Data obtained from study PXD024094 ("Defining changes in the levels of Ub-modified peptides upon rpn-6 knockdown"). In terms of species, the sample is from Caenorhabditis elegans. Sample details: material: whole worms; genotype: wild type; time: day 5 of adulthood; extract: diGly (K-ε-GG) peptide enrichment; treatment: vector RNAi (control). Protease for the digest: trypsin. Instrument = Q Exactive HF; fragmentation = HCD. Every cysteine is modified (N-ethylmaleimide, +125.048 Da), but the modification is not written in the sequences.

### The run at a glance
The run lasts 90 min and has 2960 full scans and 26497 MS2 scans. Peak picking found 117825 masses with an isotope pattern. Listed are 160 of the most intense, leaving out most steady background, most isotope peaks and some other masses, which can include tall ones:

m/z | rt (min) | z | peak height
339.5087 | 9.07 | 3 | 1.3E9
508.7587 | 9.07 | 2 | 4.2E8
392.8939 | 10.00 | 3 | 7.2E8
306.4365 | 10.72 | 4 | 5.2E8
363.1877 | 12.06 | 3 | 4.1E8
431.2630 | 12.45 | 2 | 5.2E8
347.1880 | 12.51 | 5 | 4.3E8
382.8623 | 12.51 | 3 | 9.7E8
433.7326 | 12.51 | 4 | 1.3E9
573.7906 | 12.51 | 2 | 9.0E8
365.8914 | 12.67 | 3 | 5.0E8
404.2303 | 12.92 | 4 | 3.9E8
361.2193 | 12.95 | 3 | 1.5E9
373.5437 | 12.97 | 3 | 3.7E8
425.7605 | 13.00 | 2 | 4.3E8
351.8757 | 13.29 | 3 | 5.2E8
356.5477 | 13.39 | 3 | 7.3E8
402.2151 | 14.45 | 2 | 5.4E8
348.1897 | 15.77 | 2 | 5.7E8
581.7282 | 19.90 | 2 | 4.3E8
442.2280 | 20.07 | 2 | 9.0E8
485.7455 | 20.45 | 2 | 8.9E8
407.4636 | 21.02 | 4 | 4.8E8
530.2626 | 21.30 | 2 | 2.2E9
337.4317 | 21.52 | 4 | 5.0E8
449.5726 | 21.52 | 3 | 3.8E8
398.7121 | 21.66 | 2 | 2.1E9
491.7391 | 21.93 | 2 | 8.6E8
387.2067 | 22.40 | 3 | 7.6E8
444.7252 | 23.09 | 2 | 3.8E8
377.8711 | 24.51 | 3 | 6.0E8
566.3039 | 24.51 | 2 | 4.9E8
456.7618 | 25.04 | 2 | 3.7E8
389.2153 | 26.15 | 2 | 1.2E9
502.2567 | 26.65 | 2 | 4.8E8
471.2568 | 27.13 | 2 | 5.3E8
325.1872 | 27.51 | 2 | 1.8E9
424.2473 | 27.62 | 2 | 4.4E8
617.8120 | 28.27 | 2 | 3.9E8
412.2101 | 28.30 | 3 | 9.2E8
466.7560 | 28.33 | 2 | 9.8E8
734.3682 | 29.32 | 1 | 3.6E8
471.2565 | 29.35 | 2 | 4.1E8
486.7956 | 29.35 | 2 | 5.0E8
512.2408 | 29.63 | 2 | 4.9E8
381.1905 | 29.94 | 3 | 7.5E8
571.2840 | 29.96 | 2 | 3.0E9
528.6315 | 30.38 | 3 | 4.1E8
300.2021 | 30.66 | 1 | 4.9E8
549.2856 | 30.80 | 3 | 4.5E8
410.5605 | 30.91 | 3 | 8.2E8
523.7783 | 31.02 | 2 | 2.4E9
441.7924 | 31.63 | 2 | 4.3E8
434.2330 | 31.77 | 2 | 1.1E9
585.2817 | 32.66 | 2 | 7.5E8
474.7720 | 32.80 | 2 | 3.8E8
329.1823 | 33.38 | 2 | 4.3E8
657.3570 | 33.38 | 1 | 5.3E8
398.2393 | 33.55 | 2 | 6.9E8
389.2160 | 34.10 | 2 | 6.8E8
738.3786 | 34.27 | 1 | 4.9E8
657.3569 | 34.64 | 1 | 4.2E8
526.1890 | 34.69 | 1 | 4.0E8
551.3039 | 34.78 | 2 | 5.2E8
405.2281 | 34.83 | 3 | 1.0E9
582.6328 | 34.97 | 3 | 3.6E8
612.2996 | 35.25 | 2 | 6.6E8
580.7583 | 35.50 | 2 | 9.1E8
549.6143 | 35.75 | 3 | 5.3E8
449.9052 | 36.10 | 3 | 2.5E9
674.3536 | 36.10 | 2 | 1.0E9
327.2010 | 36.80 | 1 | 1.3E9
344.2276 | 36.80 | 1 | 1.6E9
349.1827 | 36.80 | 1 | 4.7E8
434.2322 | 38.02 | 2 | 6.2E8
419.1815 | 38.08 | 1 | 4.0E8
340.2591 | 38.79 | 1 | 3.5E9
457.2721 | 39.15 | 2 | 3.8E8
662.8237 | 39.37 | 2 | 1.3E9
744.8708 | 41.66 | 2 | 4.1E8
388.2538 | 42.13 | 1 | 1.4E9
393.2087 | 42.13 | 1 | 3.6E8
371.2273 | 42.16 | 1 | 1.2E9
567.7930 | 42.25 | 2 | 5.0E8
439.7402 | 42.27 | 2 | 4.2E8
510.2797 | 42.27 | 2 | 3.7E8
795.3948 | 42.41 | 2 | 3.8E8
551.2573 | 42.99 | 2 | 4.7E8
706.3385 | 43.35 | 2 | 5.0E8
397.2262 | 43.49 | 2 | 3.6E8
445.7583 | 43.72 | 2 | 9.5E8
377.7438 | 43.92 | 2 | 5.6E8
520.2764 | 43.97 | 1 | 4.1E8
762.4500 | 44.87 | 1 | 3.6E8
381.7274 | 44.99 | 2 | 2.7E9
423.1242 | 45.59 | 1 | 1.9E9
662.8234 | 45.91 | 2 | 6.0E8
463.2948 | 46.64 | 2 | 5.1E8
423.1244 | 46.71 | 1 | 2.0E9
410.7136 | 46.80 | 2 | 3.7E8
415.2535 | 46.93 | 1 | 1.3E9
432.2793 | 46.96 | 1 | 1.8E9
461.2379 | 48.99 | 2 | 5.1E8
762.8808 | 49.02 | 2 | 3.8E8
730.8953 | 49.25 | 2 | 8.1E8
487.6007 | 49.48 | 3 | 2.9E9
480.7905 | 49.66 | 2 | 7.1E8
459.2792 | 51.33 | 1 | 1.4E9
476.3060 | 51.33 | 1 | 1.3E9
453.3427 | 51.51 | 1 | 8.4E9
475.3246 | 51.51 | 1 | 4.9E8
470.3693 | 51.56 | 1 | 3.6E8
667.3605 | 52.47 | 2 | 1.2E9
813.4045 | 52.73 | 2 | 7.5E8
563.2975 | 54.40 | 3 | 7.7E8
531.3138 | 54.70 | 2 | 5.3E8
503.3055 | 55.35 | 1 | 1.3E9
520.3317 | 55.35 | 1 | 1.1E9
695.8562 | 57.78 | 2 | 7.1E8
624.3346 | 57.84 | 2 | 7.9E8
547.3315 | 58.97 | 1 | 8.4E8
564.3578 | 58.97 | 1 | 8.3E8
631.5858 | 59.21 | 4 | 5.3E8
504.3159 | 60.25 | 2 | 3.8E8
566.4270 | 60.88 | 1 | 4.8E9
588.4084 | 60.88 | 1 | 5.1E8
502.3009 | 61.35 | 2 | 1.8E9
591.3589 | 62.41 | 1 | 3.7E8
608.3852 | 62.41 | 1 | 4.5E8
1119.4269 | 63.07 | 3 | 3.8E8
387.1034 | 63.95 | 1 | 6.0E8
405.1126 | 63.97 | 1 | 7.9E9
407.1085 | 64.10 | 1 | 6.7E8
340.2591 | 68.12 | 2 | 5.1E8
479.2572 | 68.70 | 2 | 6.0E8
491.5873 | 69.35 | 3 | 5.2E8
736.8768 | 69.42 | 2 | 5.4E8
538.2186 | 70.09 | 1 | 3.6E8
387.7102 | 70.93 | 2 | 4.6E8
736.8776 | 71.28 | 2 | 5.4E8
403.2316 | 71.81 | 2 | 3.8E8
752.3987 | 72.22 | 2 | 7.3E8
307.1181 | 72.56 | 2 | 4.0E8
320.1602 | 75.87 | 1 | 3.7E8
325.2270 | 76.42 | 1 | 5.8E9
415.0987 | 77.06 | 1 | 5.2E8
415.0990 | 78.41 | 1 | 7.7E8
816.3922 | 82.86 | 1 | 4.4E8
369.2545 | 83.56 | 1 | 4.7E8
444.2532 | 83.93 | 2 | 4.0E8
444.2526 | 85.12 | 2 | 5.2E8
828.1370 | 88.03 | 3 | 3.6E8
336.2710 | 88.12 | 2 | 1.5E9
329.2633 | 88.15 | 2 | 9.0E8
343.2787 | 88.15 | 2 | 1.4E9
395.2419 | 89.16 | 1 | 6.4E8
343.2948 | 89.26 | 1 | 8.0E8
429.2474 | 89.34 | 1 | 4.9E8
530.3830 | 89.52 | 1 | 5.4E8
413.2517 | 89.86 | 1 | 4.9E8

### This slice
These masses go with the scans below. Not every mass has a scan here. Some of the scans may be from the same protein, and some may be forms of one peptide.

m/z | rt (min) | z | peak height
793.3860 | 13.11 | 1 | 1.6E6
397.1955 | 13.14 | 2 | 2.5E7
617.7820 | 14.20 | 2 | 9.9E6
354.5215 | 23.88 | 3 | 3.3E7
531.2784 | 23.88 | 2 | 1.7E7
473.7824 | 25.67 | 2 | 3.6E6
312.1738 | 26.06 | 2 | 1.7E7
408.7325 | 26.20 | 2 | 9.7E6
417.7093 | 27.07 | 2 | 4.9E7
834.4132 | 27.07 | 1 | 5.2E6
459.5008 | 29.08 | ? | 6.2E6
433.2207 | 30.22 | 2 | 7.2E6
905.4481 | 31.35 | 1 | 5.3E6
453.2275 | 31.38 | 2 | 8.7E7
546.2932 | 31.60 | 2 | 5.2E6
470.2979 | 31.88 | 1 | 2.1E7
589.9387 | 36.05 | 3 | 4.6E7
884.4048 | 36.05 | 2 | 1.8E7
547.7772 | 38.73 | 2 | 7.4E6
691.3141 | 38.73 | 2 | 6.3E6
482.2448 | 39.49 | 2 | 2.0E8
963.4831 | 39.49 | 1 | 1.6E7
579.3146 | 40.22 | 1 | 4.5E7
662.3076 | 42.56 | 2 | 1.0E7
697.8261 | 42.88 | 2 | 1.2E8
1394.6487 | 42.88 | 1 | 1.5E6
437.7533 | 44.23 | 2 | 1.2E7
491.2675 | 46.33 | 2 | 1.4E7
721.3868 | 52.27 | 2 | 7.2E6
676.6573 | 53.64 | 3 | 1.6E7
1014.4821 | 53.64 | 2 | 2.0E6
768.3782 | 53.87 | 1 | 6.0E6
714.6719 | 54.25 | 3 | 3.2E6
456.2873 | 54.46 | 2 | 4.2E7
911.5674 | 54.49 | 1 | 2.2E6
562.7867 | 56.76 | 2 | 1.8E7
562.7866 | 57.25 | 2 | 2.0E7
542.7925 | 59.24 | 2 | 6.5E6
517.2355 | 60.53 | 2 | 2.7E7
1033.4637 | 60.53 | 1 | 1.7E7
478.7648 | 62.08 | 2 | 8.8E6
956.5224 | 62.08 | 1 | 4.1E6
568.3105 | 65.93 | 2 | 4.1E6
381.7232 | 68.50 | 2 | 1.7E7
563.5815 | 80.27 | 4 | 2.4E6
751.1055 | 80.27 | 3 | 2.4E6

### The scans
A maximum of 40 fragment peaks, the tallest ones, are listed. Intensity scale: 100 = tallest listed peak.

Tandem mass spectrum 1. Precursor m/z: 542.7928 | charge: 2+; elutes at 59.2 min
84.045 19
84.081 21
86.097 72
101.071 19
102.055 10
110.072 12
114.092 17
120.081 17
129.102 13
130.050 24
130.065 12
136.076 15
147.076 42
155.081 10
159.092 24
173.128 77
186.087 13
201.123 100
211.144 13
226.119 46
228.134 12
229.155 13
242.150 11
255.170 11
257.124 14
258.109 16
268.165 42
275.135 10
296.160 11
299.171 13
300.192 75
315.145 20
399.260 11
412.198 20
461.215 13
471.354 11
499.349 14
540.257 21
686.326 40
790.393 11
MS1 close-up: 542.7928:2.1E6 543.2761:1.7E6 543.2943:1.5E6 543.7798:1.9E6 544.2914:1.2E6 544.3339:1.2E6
Best match: TVVVPQWQQ (very strong)
Ions assigned:
84.045  Imm-Q-NH3
101.071  Imm-Q
130.050  y1-NH3
147.076  y1
159.092  Imm-W
173.128  a2
201.123  b2
226.119  internal PQ
257.124  y2-H2O
258.109  y2-NH3
275.135  y2
300.192  b3
315.145  internal QW
399.260  b4
412.198  internal PQW
461.215  y3
540.257  internal PQWQ
686.326  y5

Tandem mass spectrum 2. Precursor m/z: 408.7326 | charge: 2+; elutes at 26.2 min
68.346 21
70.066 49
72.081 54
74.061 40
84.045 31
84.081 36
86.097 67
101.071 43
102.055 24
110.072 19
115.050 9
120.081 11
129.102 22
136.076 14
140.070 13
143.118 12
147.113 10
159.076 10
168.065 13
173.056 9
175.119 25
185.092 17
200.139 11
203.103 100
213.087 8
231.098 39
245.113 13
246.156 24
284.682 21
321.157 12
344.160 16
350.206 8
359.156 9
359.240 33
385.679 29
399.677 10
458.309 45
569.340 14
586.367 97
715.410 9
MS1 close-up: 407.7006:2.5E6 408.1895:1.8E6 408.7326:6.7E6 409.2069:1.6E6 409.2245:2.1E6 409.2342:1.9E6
Best match: TEQVLAR (very strong)
Ions assigned:
72.081  Imm-V
74.061  a1
84.045  Imm-E-H2O
86.097  Imm-L/I
101.071  Imm-Q
102.055  Imm-E
175.119  y1
203.103  a2
213.087  b2-H2O
231.098  b2
246.156  y2
359.156  b3
359.240  y3
458.309  y4
569.340  y5-NH3
586.367  y5
715.410  y6

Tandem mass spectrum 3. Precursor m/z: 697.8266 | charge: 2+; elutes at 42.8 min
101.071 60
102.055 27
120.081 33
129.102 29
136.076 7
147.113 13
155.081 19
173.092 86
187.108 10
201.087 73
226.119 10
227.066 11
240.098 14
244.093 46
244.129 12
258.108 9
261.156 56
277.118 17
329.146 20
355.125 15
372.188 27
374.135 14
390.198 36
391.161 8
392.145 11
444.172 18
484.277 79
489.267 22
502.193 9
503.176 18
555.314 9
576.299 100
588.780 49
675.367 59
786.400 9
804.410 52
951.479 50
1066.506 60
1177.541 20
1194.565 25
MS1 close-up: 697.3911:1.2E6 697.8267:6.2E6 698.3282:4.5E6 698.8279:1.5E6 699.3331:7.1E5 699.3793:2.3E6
Best match: AEQDFEVSVENK (very strong)
Ions assigned:
101.071  Imm-Q
102.055  Imm-E
120.081  Imm-F
129.102  y1-H2O
147.113  y1
173.092  a2
187.108  internal VS
201.087  b2
240.098  internal EQ-H2O
244.093  internal QD
244.129  y2-NH3
258.108  internal EQ
261.156  y2
277.118  internal FE
329.146  b3
372.188  y3-H2O
374.135  internal DFE-H2O
390.198  y3
391.161  internal QDF
392.145  internal DFE
444.172  b4
489.267  y4
576.299  y5
588.780  y10-H2O++
675.367  y6
786.400  y7-H2O
804.410  y7
951.479  y8
1066.506  y9
1177.541  y10-NH3
1194.565  y10

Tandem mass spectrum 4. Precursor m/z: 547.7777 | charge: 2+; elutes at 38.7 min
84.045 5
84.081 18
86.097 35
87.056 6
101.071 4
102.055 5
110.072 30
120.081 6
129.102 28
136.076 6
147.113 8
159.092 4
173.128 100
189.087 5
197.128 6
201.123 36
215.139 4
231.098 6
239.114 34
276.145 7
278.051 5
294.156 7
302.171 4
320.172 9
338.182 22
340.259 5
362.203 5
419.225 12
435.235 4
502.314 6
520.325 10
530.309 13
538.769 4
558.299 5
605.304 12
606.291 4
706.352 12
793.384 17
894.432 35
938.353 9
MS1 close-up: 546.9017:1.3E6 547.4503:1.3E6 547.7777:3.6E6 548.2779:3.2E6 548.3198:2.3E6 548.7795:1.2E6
Best match: SLTSTWGSQK (very strong)
Ions assigned:
84.045  Imm-Q-NH3
84.081  Imm-K-NH3
86.097  Imm-L/I
101.071  Imm-Q
129.102  y1-H2O
147.113  y1
159.092  Imm-W
173.128  a2
189.087  internal TS
197.128  internal LT-H2O
201.123  b2
215.139  internal LT
302.171  b3
362.203  y3
419.225  y4
538.769  precursor-H2O++
605.304  y5
706.352  y6
793.384  y7
894.432  y8

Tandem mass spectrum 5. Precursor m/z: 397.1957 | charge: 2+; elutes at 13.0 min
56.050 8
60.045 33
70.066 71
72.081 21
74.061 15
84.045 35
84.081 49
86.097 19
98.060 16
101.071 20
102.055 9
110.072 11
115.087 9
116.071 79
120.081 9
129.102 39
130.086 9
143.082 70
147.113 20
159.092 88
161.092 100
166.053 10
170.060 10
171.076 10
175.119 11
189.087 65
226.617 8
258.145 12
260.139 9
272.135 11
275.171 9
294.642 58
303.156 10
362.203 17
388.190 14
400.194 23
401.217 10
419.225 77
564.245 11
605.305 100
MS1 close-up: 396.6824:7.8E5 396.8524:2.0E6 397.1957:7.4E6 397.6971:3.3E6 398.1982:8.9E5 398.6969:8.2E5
Compared with scan 4, the neutral mass is about 301.16 Da lighter. Recurring here: scan 4's y1, y3, y4 and y5.
Best match: STWGSQK (very strong)
Ions assigned:
60.045  a1
74.061  Imm-T
84.045  Imm-Q-NH3
84.081  Imm-K-NH3
101.071  Imm-Q
129.102  y1-H2O
130.086  y1-NH3
147.113  y1
159.092  Imm-W
161.092  a2
171.076  b2-H2O
189.087  b2
258.145  y2-NH3
275.171  y2
294.642  y5-NH3++
303.156  y5++
362.203  y3
388.190  precursor-H2O++
401.217  y4-H2O
419.225  y4
605.305  y5

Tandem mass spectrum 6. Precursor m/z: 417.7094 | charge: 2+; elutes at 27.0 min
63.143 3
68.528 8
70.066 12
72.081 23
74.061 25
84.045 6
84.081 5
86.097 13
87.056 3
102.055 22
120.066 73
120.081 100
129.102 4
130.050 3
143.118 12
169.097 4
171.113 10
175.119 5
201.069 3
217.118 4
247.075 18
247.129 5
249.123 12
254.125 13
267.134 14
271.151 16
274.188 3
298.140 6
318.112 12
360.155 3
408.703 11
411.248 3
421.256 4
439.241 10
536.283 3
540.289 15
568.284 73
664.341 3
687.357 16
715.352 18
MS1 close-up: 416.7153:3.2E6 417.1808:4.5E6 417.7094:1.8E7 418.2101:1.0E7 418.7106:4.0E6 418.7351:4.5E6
Best match: NRPAEFT (strong)
Ions assigned:
70.066  Imm-P
74.061  Imm-T
84.045  Imm-E-H2O
87.056  a1
102.055  y1-H2O
120.066  y1
120.081  Imm-F
169.097  internal PA
249.123  y2-H2O
254.125  b2-NH3
267.134  y2
271.151  b2
298.140  internal PAE
408.703  precursor-H2O++
411.248  a4
439.241  b4
540.289  a5
568.284  b5
687.357  a6
715.352  b6

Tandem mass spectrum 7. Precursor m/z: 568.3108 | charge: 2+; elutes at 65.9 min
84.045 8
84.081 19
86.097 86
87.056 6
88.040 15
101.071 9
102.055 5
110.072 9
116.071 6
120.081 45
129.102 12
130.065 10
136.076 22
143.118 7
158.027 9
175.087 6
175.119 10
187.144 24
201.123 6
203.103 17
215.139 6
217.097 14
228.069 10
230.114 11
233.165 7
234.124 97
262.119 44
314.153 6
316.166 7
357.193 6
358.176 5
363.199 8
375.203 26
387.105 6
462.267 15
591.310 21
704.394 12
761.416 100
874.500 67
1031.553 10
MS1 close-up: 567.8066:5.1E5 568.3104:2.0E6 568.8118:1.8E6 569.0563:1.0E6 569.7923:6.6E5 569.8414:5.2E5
Best match: NFLGLEVSTR (very strong)
Ions assigned:
84.045  Imm-E-H2O
86.097  Imm-L/I
87.056  a1
102.055  Imm-E
120.081  Imm-F
175.119  y1
234.124  a2
262.119  b2
357.193  b3-H2O
358.176  b3-NH3
363.199  y3
375.203  b3
462.267  y4
591.310  y5
704.394  y6
761.416  y7
874.500  y8

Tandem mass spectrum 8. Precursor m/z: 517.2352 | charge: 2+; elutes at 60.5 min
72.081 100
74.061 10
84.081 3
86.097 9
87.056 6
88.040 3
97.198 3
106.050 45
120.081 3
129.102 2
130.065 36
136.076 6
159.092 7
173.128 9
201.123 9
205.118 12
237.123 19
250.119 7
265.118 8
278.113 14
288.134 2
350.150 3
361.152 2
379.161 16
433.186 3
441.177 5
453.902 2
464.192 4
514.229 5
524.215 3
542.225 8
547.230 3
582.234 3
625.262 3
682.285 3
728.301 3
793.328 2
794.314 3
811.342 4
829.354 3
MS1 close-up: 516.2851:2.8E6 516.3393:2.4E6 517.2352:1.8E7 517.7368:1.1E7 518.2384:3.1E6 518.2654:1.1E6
Best match: TYNYWTVS (very strong)
Ions assigned:
72.081  Imm-V
74.061  a1
87.056  Imm-N
88.040  y1-H2O
106.050  y1
136.076  Imm-Y
159.092  Imm-W
173.128  internal TV-CO
201.123  internal TV
205.118  y2
237.123  a2
250.119  internal YN-CO
265.118  b2
278.113  internal YN
288.134  internal WT
350.150  internal YW
361.152  b3-H2O
379.161  b3
441.177  internal YNY
464.192  internal NYW
514.229  a4
524.215  b4-H2O
542.225  b4
728.301  b5
811.342  b6-H2O
829.354  b6

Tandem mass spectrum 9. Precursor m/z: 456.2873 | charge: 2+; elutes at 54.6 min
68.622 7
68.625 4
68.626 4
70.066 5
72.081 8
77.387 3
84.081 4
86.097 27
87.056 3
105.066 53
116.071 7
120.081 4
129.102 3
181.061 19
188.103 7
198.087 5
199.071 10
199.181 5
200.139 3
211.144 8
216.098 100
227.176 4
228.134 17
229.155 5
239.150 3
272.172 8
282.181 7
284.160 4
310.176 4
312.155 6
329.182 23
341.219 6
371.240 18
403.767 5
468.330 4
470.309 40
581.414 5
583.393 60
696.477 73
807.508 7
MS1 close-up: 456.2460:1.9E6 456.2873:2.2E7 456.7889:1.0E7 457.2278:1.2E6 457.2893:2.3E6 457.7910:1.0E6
Best match: SQLLVVRP (very strong)
Ions assigned:
70.066  Imm-P
72.081  Imm-V
86.097  Imm-L/I
116.071  y1
188.103  a2
198.087  b2-H2O
199.071  b2-NH3
199.181  internal LL-CO
216.098  b2
227.176  internal LL
272.172  y2
312.155  b3-NH3
329.182  b3
371.240  y3
468.330  internal LVVR
470.309  y4
583.393  y5
696.477  y6
807.508  y7-NH3

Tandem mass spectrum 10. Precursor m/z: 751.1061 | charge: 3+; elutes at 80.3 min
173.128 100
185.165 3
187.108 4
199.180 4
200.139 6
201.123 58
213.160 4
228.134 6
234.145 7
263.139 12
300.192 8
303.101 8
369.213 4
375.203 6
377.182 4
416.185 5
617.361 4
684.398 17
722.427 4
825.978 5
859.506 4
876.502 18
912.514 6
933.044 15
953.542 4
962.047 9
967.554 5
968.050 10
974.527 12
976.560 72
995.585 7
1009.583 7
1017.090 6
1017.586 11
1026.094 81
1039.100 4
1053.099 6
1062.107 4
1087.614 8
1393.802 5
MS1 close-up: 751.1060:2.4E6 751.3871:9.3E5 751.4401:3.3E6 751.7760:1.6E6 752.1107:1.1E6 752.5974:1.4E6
Best match: SIVSLTTRPVVFLRFPGFSK (strong)
Ions assigned:
173.128  a2
185.165  internal IV-CO
187.108  internal VS
201.123  b2
213.160  internal IV
234.145  y2
300.192  b3
369.213  b4-H2O
684.398  b7-H2O
825.978  y14++
876.502  y15++
933.044  y16++
967.554  y17-H2O++
968.050  y17-NH3++
976.560  y17++
1009.583  b18++
1017.090  y18-H2O++
1017.586  y18-NH3++
1026.094  y18++
1053.099  b19++
1393.802  y12

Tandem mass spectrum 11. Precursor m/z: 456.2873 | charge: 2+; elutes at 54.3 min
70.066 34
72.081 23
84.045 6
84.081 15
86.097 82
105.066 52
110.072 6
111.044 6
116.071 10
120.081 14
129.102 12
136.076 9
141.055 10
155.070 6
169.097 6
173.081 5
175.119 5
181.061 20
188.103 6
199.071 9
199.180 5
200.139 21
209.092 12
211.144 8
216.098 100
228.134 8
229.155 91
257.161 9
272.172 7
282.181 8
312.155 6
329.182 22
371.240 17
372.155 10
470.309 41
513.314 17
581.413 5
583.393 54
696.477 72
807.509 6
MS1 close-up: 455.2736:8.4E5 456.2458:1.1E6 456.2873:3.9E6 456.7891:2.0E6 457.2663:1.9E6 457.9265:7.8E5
Same precursor as scan 9 and at about the same time. Recurring here: scan 9's b2, b3, y1, y2, y3, y4, y5 and y6.
Best match: SQLLVVRP (very strong)
Ions assigned:
70.066  Imm-P
72.081  Imm-V
84.045  Imm-Q-NH3
86.097  Imm-L/I
116.071  y1
188.103  a2
199.071  b2-NH3
216.098  b2
272.172  y2
312.155  b3-NH3
329.182  b3
371.240  y3
470.309  y4
583.393  y5
696.477  y6
807.509  y7-NH3

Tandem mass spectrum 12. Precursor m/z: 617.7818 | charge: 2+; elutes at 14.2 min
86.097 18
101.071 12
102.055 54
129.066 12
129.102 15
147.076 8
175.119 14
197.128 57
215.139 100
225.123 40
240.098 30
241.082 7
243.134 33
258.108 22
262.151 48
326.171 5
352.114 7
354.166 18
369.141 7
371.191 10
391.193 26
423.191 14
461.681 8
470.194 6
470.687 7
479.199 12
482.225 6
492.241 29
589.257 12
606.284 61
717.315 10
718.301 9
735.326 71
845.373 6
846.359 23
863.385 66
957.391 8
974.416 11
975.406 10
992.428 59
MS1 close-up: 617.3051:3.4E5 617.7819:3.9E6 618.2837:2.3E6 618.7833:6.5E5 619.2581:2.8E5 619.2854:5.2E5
Best match: ELEQENTESR (very strong)
Ions assigned:
86.097  Imm-L/I
101.071  Imm-Q
102.055  a1
175.119  y1
215.139  a2
225.123  b2-H2O
240.098  internal EQ-H2O
243.134  b2
258.108  internal EQ
262.151  y2
354.166  b3-H2O
371.191  internal LEQ
391.193  y3
423.191  y7-H2O++
482.225  b4-H2O
492.241  y4
589.257  y5-NH3
606.284  y5
717.315  y6-H2O
718.301  y6-NH3
735.326  y6
845.373  y7-H2O
846.359  y7-NH3
863.385  y7
974.416  y8-H2O
975.406  y8-NH3
992.428  y8

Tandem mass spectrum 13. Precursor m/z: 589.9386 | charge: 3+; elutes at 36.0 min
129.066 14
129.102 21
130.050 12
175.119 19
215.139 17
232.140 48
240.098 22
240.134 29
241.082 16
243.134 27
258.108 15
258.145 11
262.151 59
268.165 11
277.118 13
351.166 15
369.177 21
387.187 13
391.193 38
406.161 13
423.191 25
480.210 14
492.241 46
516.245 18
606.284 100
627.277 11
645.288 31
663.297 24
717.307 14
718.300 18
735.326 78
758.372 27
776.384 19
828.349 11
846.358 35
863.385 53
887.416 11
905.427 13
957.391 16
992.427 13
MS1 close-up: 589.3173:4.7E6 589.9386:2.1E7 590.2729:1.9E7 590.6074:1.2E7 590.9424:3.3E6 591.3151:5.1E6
Compared with scan 12, this peptide measures about 533.24 Da heavier. Shared peaks include that scan's y1, y2, y3, y4, y5, y6, y7 and y8. Moved by the same mass: that scan's b2 to 776.384 (b6 here).
Best match: EKEFELEQENTESR (very strong)
Ions assigned:
175.119  y1
215.139  internal EL-CO
240.098  internal EQ-H2O
240.134  b2-H2O
243.134  internal EL
258.108  internal EQ
258.145  b2
262.151  y2
277.118  internal EF
369.177  b3-H2O
387.187  b3
391.193  y3
406.161  internal EFE
423.191  y7-H2O++
492.241  y4
516.245  b4-H2O
606.284  y5
645.288  b5-H2O
663.297  b5
718.300  y6-NH3
735.326  y6
758.372  b6-H2O
776.384  b6
846.358  y7-NH3
863.385  y7
887.416  b7-H2O
905.427  b7
992.427  y8

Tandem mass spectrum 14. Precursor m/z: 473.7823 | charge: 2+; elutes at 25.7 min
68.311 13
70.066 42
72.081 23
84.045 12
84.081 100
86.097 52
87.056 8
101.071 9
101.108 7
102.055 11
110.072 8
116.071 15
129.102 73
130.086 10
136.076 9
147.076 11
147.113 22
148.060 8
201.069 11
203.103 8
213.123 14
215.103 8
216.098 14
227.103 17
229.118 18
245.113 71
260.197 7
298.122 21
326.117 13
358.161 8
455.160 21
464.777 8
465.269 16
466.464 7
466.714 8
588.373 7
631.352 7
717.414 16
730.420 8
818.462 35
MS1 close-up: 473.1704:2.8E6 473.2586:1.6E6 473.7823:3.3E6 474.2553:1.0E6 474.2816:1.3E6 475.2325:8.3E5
Best match: KTELSQIK (very strong)
Ions assigned:
84.045  Imm-E-H2O
84.081  Imm-K-NH3
86.097  Imm-L/I
101.071  Imm-Q
101.108  a1
102.055  Imm-E
129.102  y1-H2O
130.086  y1-NH3
147.113  y1
213.123  b2-NH3
260.197  y2
464.777  precursor-H2O++
465.269  precursor-NH3++
588.373  y5
717.414  y6
818.462  y7

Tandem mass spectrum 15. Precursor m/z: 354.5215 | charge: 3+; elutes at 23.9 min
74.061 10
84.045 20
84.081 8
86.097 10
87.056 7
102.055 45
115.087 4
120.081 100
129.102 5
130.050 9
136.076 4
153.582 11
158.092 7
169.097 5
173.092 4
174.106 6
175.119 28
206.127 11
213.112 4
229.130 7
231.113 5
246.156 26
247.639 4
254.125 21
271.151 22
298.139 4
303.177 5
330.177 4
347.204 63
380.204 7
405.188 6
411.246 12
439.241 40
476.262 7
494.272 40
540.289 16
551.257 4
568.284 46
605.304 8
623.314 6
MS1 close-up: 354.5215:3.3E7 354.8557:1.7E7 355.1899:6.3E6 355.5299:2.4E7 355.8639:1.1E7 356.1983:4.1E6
Relative to scan 6, this peptide measures about 227.14 Da heavier. Shared peaks include that scan's b2, b4 and b5. Moved by the same mass: that scan's y1 to 347.204 (y3 here), y2 to 494.272 (y4 here).
Best match: NRPAEFTAR (very strong)
Ions assigned:
74.061  Imm-T
84.045  Imm-E-H2O
87.056  a1
102.055  Imm-E
120.081  Imm-F
158.092  y1-NH3
169.097  internal PA
173.092  internal TA
174.106  y3++
175.119  y1
229.130  y2-NH3
246.156  y2
247.639  y4++
254.125  b2-NH3
271.151  b2
298.139  internal PAE
330.177  y3-NH3
347.204  y3
411.246  a4
439.241  b4
476.262  y4-H2O
494.272  y4
540.289  a5
551.257  b5-NH3
568.284  b5
605.304  y5-H2O
623.314  y5

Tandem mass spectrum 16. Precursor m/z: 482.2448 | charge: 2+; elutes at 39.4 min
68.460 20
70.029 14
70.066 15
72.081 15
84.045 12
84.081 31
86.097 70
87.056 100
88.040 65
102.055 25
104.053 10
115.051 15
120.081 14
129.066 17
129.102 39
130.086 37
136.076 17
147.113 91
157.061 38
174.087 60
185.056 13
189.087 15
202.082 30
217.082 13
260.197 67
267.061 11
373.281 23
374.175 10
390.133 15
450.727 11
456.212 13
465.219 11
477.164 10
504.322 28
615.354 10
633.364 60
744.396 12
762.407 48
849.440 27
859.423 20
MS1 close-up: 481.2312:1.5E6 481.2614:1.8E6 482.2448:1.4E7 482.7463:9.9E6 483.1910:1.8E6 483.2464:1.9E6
Best match: NSEEMIIK (very strong)
Ions assigned:
84.045  Imm-E-H2O
84.081  Imm-K-NH3
86.097  Imm-L/I
87.056  a1
102.055  Imm-E
104.053  Imm-M
129.102  y1-H2O
130.086  y1-NH3
147.113  y1
174.087  a2
185.056  b2-NH3
189.087  internal SE-CO
202.082  b2
217.082  internal SE
260.197  y2
373.281  y3
374.175  internal EMI
390.133  internal EEM
477.164  internal SEEM
504.322  y4
615.354  y5-H2O
633.364  y5
744.396  y6-H2O
762.407  y6
849.440  y7

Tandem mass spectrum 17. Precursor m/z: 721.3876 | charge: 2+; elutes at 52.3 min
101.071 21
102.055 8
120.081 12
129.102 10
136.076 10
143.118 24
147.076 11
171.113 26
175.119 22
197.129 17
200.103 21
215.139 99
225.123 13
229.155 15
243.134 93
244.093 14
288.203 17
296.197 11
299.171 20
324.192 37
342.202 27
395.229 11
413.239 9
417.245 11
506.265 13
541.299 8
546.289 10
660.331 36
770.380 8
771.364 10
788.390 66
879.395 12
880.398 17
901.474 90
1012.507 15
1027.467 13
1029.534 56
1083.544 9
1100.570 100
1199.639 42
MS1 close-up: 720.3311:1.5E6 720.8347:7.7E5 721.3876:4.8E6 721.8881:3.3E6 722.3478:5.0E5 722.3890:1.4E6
Best match: EIVAQLQNEEIR (very strong)
Ions assigned:
101.071  Imm-Q
102.055  a1
143.118  internal VA-CO
171.113  internal VA
175.119  y1
200.103  internal AQ
215.139  a2
225.123  b2-H2O
243.134  b2
244.093  internal NE
288.203  y2
299.171  internal VAQ
324.192  b3-H2O
342.202  b3
395.229  b4-H2O
413.239  b4
417.245  y3
506.265  y8-H2O++
541.299  b5
546.289  y4
660.331  y5
770.380  y6-H2O
771.364  y6-NH3
788.390  y6
901.474  y7
1012.507  y8-NH3
1029.534  y8
1083.544  y9-NH3
1100.570  y9
1199.639  y10

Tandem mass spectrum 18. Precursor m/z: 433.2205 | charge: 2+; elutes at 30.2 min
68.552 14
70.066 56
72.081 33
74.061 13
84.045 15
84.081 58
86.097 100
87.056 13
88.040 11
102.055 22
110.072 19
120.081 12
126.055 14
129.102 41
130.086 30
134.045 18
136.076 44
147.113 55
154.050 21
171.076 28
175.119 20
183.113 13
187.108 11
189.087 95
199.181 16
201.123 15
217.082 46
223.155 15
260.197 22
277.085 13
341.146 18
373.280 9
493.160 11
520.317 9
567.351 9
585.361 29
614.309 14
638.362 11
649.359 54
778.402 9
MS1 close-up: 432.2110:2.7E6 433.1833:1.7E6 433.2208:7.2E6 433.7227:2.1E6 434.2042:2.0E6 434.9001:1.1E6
Relative to scan 16, the neutral mass is about 98.05 Da lighter. The peaks in common include scan 16's y1, y2 and y3.
Best match: SEEM[Oxidation]IIK (very strong)
Ions assigned:
84.045  Imm-E-H2O
84.081  Imm-K-NH3
86.097  Imm-L/I
102.055  Imm-E
129.102  y1-H2O
130.086  y1-NH3
147.113  y1
189.087  a2
217.082  b2
260.197  y2
277.085  internal EM[Oxidation]
373.280  y3
493.160  b4
520.317  y4
585.361  y5-CH4SO
649.359  y5
778.402  y6

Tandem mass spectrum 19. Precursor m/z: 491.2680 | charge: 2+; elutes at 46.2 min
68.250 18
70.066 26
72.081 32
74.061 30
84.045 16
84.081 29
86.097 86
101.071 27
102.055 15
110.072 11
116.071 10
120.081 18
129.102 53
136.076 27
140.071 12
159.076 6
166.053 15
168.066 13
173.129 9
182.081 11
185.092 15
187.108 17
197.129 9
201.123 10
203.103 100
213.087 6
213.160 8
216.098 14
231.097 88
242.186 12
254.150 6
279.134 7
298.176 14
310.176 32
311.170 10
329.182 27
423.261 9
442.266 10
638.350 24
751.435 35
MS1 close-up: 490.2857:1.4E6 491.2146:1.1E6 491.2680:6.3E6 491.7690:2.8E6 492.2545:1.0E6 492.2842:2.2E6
Best match: TELSQIKY (very strong)
Ions assigned:
74.061  a1
84.045  Imm-E-H2O
84.081  Imm-K-NH3
86.097  Imm-L/I
101.071  Imm-Q
102.055  Imm-E
136.076  Imm-Y
173.129  internal LS-CO
182.081  y1
201.123  internal LS
203.103  a2
213.087  b2-H2O
216.098  internal SQ
231.097  b2
242.186  internal IK
310.176  y2
311.170  internal LSQ-H2O
329.182  internal LSQ
423.261  y3
442.266  internal LSQI
638.350  y5
751.435  y6

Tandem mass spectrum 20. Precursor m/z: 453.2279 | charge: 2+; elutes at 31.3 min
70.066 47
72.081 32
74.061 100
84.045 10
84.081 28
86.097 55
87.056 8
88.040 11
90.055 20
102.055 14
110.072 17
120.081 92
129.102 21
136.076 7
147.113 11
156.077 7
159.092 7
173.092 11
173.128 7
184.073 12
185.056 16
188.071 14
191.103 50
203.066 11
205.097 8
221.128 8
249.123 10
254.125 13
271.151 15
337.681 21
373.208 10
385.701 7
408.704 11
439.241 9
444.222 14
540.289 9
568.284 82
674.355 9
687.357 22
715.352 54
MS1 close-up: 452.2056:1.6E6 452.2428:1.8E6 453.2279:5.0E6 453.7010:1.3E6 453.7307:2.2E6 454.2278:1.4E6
Relative to scan 6, the neutral mass is about 71.04 Da heavier. The peaks in common include scan 6's b2, b4, b5 and b6. Moved by the same mass: that scan's y1 to 191.103 (y2 here).
Best match: NRPAEFTA (very strong)
Ions assigned:
70.066  Imm-P
74.061  Imm-T
84.045  Imm-E-H2O
87.056  a1
90.055  y1
102.055  Imm-E
120.081  Imm-F
173.092  y2-H2O
191.103  y2
221.128  internal FT-CO
249.123  internal FT
254.125  b2-NH3
271.151  b2
408.704  b7++
439.241  b4
444.222  precursor-H2O++
540.289  a5
568.284  b5
687.357  a6
715.352  b6

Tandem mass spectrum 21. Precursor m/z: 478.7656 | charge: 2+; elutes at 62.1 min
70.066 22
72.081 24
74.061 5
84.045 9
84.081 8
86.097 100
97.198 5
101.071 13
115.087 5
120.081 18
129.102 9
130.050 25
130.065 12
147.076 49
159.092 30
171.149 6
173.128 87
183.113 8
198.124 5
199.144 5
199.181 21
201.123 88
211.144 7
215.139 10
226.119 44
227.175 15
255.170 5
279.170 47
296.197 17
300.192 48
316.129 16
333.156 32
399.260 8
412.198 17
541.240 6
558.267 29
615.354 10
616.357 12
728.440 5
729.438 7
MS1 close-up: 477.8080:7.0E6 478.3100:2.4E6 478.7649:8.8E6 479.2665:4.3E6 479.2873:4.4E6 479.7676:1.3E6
Compared with scan 1, the neutral mass is about 128.05 Da lighter. Recurring here: scan 1's b2, b3, b4 and y1. Moved by the same mass: scan 1's y3 to 333.156 (y2 here), y5 to 558.267 (y4 here).
Best match: TVVVPQWQ (very strong)
Ions assigned:
70.066  Imm-P
72.081  Imm-V
74.061  a1
84.045  Imm-Q-NH3
101.071  Imm-Q
130.050  y1-NH3
147.076  y1
159.092  Imm-W
171.149  internal VV-CO
173.128  a2
183.113  b2-H2O
198.124  internal PQ-CO
199.144  internal VV
201.123  b2
226.119  internal PQ
296.197  internal VVP
300.192  b3
316.129  y2-NH3
333.156  y2
399.260  b4
412.198  internal PQW
541.240  y4-NH3
558.267  y4

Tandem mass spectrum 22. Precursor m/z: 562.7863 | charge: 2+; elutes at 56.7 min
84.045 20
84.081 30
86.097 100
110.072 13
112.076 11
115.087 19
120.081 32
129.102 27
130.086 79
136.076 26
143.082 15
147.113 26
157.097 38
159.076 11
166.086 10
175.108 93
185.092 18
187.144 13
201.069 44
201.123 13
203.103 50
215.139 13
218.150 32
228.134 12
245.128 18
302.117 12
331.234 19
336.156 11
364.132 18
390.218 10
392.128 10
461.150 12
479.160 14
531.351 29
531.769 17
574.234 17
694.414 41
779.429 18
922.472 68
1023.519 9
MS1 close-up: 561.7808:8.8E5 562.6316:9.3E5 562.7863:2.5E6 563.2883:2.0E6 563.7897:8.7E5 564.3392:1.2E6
Best match: TTCYSLIAK (very strong)
Ions assigned:
84.081  Imm-K-NH3
86.097  Imm-L/I
129.102  y1-H2O
130.086  y1-NH3
136.076  Imm-Y
147.113  y1
175.108  a2
185.092  b2-H2O
201.123  y2-NH3
203.103  b2
218.150  y2
331.234  y3
364.132  internal CY-CO
392.128  internal CY
461.150  internal CYS-H2O
479.160  internal CYS
531.351  y5
694.414  y6
922.472  y7
1023.519  y8

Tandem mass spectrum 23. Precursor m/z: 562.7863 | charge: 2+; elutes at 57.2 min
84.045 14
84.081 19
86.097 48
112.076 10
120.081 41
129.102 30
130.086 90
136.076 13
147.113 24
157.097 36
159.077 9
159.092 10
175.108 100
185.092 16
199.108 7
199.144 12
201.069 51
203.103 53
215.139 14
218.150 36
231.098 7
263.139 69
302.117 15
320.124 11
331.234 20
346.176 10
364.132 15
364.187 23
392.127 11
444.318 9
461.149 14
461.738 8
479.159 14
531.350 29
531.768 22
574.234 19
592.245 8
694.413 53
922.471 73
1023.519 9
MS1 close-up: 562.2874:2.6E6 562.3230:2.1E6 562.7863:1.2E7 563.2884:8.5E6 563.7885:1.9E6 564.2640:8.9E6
The same precursor as scan 22. Recurring here: scan 22's b2, y1, y2, y3, y5, y6, y7 and y8.
Best match: TTCYSLIAK (very strong)
Ions assigned:
84.081  Imm-K-NH3
86.097  Imm-L/I
129.102  y1-H2O
130.086  y1-NH3
136.076  Imm-Y
147.113  y1
175.108  a2
185.092  b2-H2O
203.103  b2
218.150  y2
331.234  y3
346.176  internal YSL-H2O
364.132  internal CY-CO
364.187  internal YSL
392.127  internal CY
444.318  y4
461.149  internal CYS-H2O
461.738  y7++
479.159  internal CYS
531.350  y5
592.245  internal CYSL
694.413  y6
922.471  y7
1023.519  y8

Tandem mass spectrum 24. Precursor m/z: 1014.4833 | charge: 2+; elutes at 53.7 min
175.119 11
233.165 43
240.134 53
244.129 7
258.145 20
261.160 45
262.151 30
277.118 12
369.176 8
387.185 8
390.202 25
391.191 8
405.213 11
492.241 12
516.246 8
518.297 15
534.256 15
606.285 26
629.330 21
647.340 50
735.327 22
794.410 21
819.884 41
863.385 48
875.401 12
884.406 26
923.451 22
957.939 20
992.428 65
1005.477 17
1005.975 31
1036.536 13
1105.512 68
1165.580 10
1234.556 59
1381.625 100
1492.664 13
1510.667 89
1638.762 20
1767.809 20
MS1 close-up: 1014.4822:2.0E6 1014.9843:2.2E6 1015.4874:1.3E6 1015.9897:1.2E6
Against scan 13, this peptide measures about 260.16 Da heavier. Shared peaks include scan 13's y1, y2, y3, y4, y5, y6, y7 and y8. Moved by the same mass: scan 13's b2 to 518.297 (b4 here), b3 to 647.340 (b5 here), b5 to 923.451 (b7 here), b6 to 1036.536 (b8 here), b7 to 1165.580 (b9 here).
Best match: IFEKEFELEQENTESR (very strong)
Ions assigned:
175.119  y1
233.165  a2
240.134  internal EK-H2O
258.145  internal EK
261.160  b2
262.151  y2
277.118  internal FE
369.176  internal EKE-H2O
387.185  internal EKE
390.202  b3
391.191  y3
405.213  internal FEK
492.241  y4
518.297  b4
534.256  internal FEKE
606.285  y5
629.330  b5-H2O
647.340  b5
735.327  y6
794.410  b6
819.884  y13++
863.385  y7
875.401  b14-NH3++
884.406  y14++
923.451  b7
957.939  y15++
992.428  y8
1005.477  precursor-H2O++
1005.975  precursor-NH3++
1036.536  b8
1105.512  y9
1165.580  b9
1234.556  y10
1381.625  y11
1492.664  y12-H2O
1510.667  y12
1638.762  y13
1767.809  y14

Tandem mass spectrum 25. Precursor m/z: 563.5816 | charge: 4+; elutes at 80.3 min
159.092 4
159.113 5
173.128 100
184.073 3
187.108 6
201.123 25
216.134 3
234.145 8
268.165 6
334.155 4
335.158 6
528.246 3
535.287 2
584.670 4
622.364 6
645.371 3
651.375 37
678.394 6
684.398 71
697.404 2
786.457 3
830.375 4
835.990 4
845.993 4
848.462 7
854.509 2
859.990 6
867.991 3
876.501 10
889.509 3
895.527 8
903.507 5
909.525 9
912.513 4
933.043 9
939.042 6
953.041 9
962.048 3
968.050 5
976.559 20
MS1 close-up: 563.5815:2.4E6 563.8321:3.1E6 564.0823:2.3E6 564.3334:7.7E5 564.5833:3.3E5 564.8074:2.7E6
Same neutral mass as scan 10, at another charge and at about the same time. The peaks in common include that scan's b2, y2, y15++, y16++ and y17++.
Best match: SIVSLTTRPVVFLRFPGFSK (strong)
Ions assigned:
159.113  internal VS-CO
173.128  a2
187.108  internal VS
201.123  b2
216.134  y2-H2O
234.145  y2
535.287  y5
584.670  y15+++
622.364  y16+++
651.375  y17+++
684.398  y18+++
697.404  y12++
867.991  y15-NH3++
876.501  y15++
933.043  y16++
968.050  y17-NH3++
976.559  y17++

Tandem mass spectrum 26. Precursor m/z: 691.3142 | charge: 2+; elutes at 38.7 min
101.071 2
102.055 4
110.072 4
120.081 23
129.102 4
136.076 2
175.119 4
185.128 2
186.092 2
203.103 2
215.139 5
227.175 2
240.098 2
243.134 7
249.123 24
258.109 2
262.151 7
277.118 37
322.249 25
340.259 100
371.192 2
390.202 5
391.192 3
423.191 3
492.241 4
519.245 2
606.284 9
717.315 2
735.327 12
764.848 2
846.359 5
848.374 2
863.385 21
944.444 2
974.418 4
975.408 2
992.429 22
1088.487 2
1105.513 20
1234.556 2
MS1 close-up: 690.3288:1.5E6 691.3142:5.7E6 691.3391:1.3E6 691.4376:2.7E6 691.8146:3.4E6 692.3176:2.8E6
Relative to scan 12, this peptide measures about 147.06 Da heavier. The peaks in common include scan 12's y1, y2, y3, y4, y5, y6, y7 and y8. Shifted by that mass: scan 12's b2 to 390.202 (b3 here).
Best match: FELEQENTESR (very strong)
Ions assigned:
101.071  Imm-Q
102.055  Imm-E
120.081  Imm-F
175.119  y1
215.139  internal EL-CO
240.098  internal EQ-H2O
243.134  internal EL
249.123  a2
258.109  internal EQ
262.151  y2
277.118  b2
371.192  internal LEQ
390.202  b3
391.192  y3
423.191  y7-H2O++
492.241  y4
519.245  b4
606.284  y5
717.315  y6-H2O
735.327  y6
846.359  y7-NH3
863.385  y7
974.418  b8-NH3
975.408  y8-NH3
992.429  y8
1088.487  y9-NH3
1105.513  y9
1234.556  y10

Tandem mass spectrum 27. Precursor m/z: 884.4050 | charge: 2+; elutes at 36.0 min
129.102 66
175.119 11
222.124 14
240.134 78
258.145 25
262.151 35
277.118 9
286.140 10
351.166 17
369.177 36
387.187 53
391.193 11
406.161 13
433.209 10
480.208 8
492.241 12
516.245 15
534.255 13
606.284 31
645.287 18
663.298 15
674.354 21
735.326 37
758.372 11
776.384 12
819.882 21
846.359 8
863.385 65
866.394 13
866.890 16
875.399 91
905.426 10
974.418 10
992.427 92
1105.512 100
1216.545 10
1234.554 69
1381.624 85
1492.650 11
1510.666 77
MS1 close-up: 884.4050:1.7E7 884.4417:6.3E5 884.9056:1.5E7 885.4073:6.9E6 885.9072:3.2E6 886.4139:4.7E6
Same neutral mass as scan 13, at another charge and at about the same time. Recurring here: scan 13's y1, y2, y3, y4, y5, y6, y7 and y8.
Best match: EKEFELEQENTESR (very strong)
Ions assigned:
175.119  y1
240.134  b2-H2O
258.145  b2
262.151  y2
277.118  internal EF
369.177  b3-H2O
387.187  b3
391.193  y3
406.161  internal EFE
492.241  y4
516.245  b4-H2O
534.255  b4
606.284  y5
645.287  b5-H2O
663.298  b5
735.326  y6
758.372  b6-H2O
776.384  b6
819.882  y13++
846.359  y7-NH3
863.385  y7
875.399  precursor-H2O++
905.426  b7
974.418  y8-H2O
992.427  y8
1105.512  y9
1216.545  y10-H2O
1234.554  y10
1381.624  y11
1492.650  y12-H2O
1510.666  y12

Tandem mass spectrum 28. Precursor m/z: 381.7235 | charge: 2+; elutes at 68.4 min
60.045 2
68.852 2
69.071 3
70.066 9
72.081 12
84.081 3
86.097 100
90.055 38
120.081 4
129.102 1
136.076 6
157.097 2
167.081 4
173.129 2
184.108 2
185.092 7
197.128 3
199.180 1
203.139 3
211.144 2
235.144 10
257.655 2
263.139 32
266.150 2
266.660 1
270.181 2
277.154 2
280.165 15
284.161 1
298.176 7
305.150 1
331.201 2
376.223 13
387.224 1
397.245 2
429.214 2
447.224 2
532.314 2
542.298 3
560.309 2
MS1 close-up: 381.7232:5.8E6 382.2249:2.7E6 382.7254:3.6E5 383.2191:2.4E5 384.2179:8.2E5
Best match: VYLPSIA (moderate)
Ions assigned:
60.045  Imm-S
70.066  Imm-P
72.081  Imm-V
86.097  Imm-L/I
90.055  y1
136.076  Imm-Y
157.097  internal PS-CO
167.081  internal PS-H2O
185.092  internal PS
203.139  y2
211.144  internal LP
235.144  a2
263.139  b2
277.154  internal YL
280.165  internal LPS-H2O
298.176  internal LPS
376.223  b3
387.224  y4
532.314  a5
542.298  b5-H2O
560.309  b5

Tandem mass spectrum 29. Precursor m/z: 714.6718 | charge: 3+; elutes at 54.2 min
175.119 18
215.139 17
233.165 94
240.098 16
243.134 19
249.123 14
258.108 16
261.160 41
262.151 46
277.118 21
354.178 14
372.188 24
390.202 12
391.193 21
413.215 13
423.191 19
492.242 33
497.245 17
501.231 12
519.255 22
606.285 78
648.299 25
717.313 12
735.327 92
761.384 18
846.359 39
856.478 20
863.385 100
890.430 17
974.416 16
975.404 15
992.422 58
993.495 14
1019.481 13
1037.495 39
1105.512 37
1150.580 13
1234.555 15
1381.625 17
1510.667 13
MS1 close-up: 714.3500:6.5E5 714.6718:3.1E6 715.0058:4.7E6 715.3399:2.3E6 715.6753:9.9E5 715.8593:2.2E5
Compared with scan 24, the neutral mass is about 114.04 Da heavier. Shared peaks include that scan's y5, y6, y7, y8, y9, y10, y11 and y12. Shifted by that mass: scan 24's b5 to 761.384, b7 to 1037.495, b8 to 1150.580.
Best match: IFEK[GG]EFELEQENTESR (very strong)
Ions assigned:
175.119  y1
215.139  internal EL-CO
233.165  a2
240.098  internal EQ-H2O
243.134  internal EL
249.123  internal FE-CO
258.108  internal EQ
261.160  b2
262.151  y2
277.118  internal FE
372.188  b3-H2O
390.202  b3
391.193  y3
423.191  y7-H2O++
492.242  y4
501.231  internal EK[GG]E
519.255  b7++
606.285  y5
648.299  internal FEK[GG]E
717.313  y6-H2O
735.327  y6
761.384  b5
846.359  y7-NH3
863.385  y7
974.416  y8-H2O
975.404  y8-NH3
992.422  y8
1019.481  b7-H2O
1037.495  b7
1105.512  y9
1150.580  b8
1234.555  y10
1381.625  y11
1510.667  y12

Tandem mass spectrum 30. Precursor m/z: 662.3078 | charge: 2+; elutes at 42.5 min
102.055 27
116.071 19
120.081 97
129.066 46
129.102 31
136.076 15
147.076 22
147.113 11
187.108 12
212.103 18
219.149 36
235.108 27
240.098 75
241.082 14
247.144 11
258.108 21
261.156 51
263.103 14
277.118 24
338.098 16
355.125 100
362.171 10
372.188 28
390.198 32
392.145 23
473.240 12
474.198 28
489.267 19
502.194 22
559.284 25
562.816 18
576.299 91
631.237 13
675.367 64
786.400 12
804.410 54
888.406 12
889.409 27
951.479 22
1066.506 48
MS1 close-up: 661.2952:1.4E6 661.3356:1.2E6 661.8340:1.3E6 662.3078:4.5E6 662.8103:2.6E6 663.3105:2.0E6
Relative to scan 3, the neutral mass is about 71.04 Da lighter. Recurring here: that scan's y2, y3, y4, y5, y6, y7, y8 and y9. Moved by the same mass: scan 3's b3 to 258.108 (b2 here).
Best match: EQDFEVSVENK (very strong)
Ions assigned:
102.055  a1
120.081  Imm-F
129.102  y1-H2O
147.113  y1
187.108  internal VS
235.108  internal DF-CO
240.098  b2-H2O
241.082  b2-NH3
258.108  b2
261.156  y2
263.103  internal DF
277.118  internal FE
355.125  b3-H2O
372.188  y3-H2O
390.198  y3
392.145  internal DFE
489.267  y4
502.194  b4-H2O
576.299  y5
631.237  b5-H2O
675.367  y6
786.400  y7-H2O
804.410  y7
951.479  y8
1066.506  y9

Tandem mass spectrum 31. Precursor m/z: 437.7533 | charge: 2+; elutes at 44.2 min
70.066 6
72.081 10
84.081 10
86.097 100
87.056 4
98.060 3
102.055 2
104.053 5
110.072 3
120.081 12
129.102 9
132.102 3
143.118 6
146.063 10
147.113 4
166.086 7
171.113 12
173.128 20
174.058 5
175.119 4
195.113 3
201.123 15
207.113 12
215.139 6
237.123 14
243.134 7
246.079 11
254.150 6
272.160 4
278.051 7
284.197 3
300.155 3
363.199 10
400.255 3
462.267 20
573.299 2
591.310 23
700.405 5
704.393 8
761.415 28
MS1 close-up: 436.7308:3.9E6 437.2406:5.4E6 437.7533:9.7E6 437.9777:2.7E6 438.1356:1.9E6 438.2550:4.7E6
Against scan 7, the neutral mass is about 261.11 Da lighter. The peaks in common include that scan's y1, y3, y4, y5, y6 and y7.
Best match: LGLEVSTR (very strong)
Ions assigned:
72.081  Imm-V
86.097  Imm-L/I
102.055  Imm-E
143.118  a2
171.113  b2
175.119  y1
215.139  internal LE-CO
243.134  internal LE
284.197  b3
300.155  internal GLE
363.199  y3
462.267  y4
573.299  y5-H2O
591.310  y5
704.393  y6
761.415  y7

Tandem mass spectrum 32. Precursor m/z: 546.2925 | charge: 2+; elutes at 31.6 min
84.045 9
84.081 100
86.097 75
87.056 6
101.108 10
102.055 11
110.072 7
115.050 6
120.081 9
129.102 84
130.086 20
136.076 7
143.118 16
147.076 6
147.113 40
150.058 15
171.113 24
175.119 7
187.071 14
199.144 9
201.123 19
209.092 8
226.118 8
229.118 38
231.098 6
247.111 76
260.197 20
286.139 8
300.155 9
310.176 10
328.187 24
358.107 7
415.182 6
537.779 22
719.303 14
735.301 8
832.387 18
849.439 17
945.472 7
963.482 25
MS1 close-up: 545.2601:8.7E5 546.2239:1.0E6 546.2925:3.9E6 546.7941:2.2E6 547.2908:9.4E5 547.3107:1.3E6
Compared with scan 16, this peptide measures about 128.10 Da heavier. The peaks in common include scan 16's y1, y2 and y7.
Best match: KNSEEMIIK (very strong)
Ions assigned:
84.045  Imm-E-H2O
84.081  Imm-K-NH3
86.097  Imm-L/I
87.056  Imm-N
101.108  a1
102.055  Imm-E
129.102  y1-H2O
130.086  y1-NH3
147.113  y1
226.118  b2-NH3
260.197  y2
537.779  precursor-NH3++
719.303  b6
832.387  b7
849.439  y7
945.472  b8
963.482  y8

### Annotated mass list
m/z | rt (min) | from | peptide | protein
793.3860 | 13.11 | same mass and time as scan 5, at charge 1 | STWGSQK | vit-2 (or a close relative)
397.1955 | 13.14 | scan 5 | STWGSQK | vit-2 (or a close relative)
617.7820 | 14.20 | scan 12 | ELEQENTESR | vit-2 (or a close relative)
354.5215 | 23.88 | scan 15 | NRPAEFTAR | vit-2
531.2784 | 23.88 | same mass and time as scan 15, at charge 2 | NRPAEFTAR | vit-2
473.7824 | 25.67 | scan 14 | KTELSQIK | vit-2 (or a close relative)
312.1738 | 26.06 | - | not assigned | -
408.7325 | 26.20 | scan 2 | TEQVLAR | vit-2 (or a close relative)
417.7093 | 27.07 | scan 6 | NRPAEFT | vit-2
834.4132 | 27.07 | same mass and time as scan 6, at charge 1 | NRPAEFT | vit-2
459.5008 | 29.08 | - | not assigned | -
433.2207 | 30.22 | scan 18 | SEEM[Oxidation]IIK | vit-2 (or a close relative)
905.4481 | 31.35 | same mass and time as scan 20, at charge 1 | NRPAEFTA | vit-2
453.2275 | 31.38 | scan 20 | NRPAEFTA | vit-2
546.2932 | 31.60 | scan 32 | KNSEEMIIK | vit-2 (or a close relative)
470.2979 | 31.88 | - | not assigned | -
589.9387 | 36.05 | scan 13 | EKEFELEQENTESR | vit-2 (or a close relative)
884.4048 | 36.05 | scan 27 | EKEFELEQENTESR | vit-2 (or a close relative)
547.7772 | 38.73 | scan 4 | SLTSTWGSQK | vit-2 (or a close relative)
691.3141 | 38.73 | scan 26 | FELEQENTESR | vit-2 (or a close relative)
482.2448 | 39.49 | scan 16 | NSEEMIIK | vit-2 (or a close relative)
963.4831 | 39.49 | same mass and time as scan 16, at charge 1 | NSEEMIIK | vit-2 (or a close relative)
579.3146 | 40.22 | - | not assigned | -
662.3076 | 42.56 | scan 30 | EQDFEVSVENK | vit-2 (or a close relative)
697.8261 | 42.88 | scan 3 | AEQDFEVSVENK | vit-2 (or a close relative)
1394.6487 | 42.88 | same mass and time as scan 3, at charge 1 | AEQDFEVSVENK | vit-2 (or a close relative)
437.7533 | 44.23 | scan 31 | LGLEVSTR | vit-2 (or a close relative)
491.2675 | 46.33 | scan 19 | TELSQIKY | vit-2 (or a close relative)
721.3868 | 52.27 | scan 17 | EIVAQLQNEEIR | vit-2 (or a close relative)
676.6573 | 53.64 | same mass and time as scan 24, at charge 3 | IFEKEFELEQENTESR | vit-2 (or a close relative)
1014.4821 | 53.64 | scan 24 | IFEKEFELEQENTESR | vit-2 (or a close relative)
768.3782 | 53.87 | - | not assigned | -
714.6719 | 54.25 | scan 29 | IFEK[GG]EFELEQENTESR | vit-2 (or a close relative)
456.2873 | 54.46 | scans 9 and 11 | SQLLVVRP | vit-2 (or a close relative)
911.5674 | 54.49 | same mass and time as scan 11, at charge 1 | SQLLVVRP | vit-2 (or a close relative)
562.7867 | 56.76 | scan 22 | TTCYSLIAK | vit-2 (or a close relative)
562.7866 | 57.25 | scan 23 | TTCYSLIAK | vit-2 (or a close relative)
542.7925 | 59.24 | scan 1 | TVVVPQWQQ | vit-2 (or a close relative)
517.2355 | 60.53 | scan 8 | TYNYWTVS | vit-2
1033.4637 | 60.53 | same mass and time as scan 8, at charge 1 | TYNYWTVS | vit-2
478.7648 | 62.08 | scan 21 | TVVVPQWQ | vit-2 (or a close relative)
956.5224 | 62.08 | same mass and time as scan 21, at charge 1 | TVVVPQWQ | vit-2 (or a close relative)
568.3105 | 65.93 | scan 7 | NFLGLEVSTR | vit-2 (or a close relative)
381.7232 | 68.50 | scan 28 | VYLPSIA (uncertain) | vit-2 (or a close relative), if the peptide is right
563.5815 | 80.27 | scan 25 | SIVSLTTRPVVFLRFPGFSK | vit-2
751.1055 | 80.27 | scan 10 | SIVSLTTRPVVFLRFPGFSK | vit-2

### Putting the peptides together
- Scans 1, 2, 3, 4, 5, 6, 7, 8, 9, 10, 11, 12, 13, 14, 15, 16, 17, 18, 19, 20, 21, 22, 23, 24, 25, 26, 27, 29, 30, 31 and 32: 26 peptides of Vitellogenin-2 (vit-2, P05690). These scans cover residues 934-953, 963-971, 981-990, 1005-1025, 1033-1041, 1044-1059, 1129-1136, 1156-1165, 1222-1228, 1235-1242, 1330-1338, 1355-1363 and 1370-1381 of its 1613 residues. 21 of the peptides could also come from a close relative. Scan 28 may belong here too.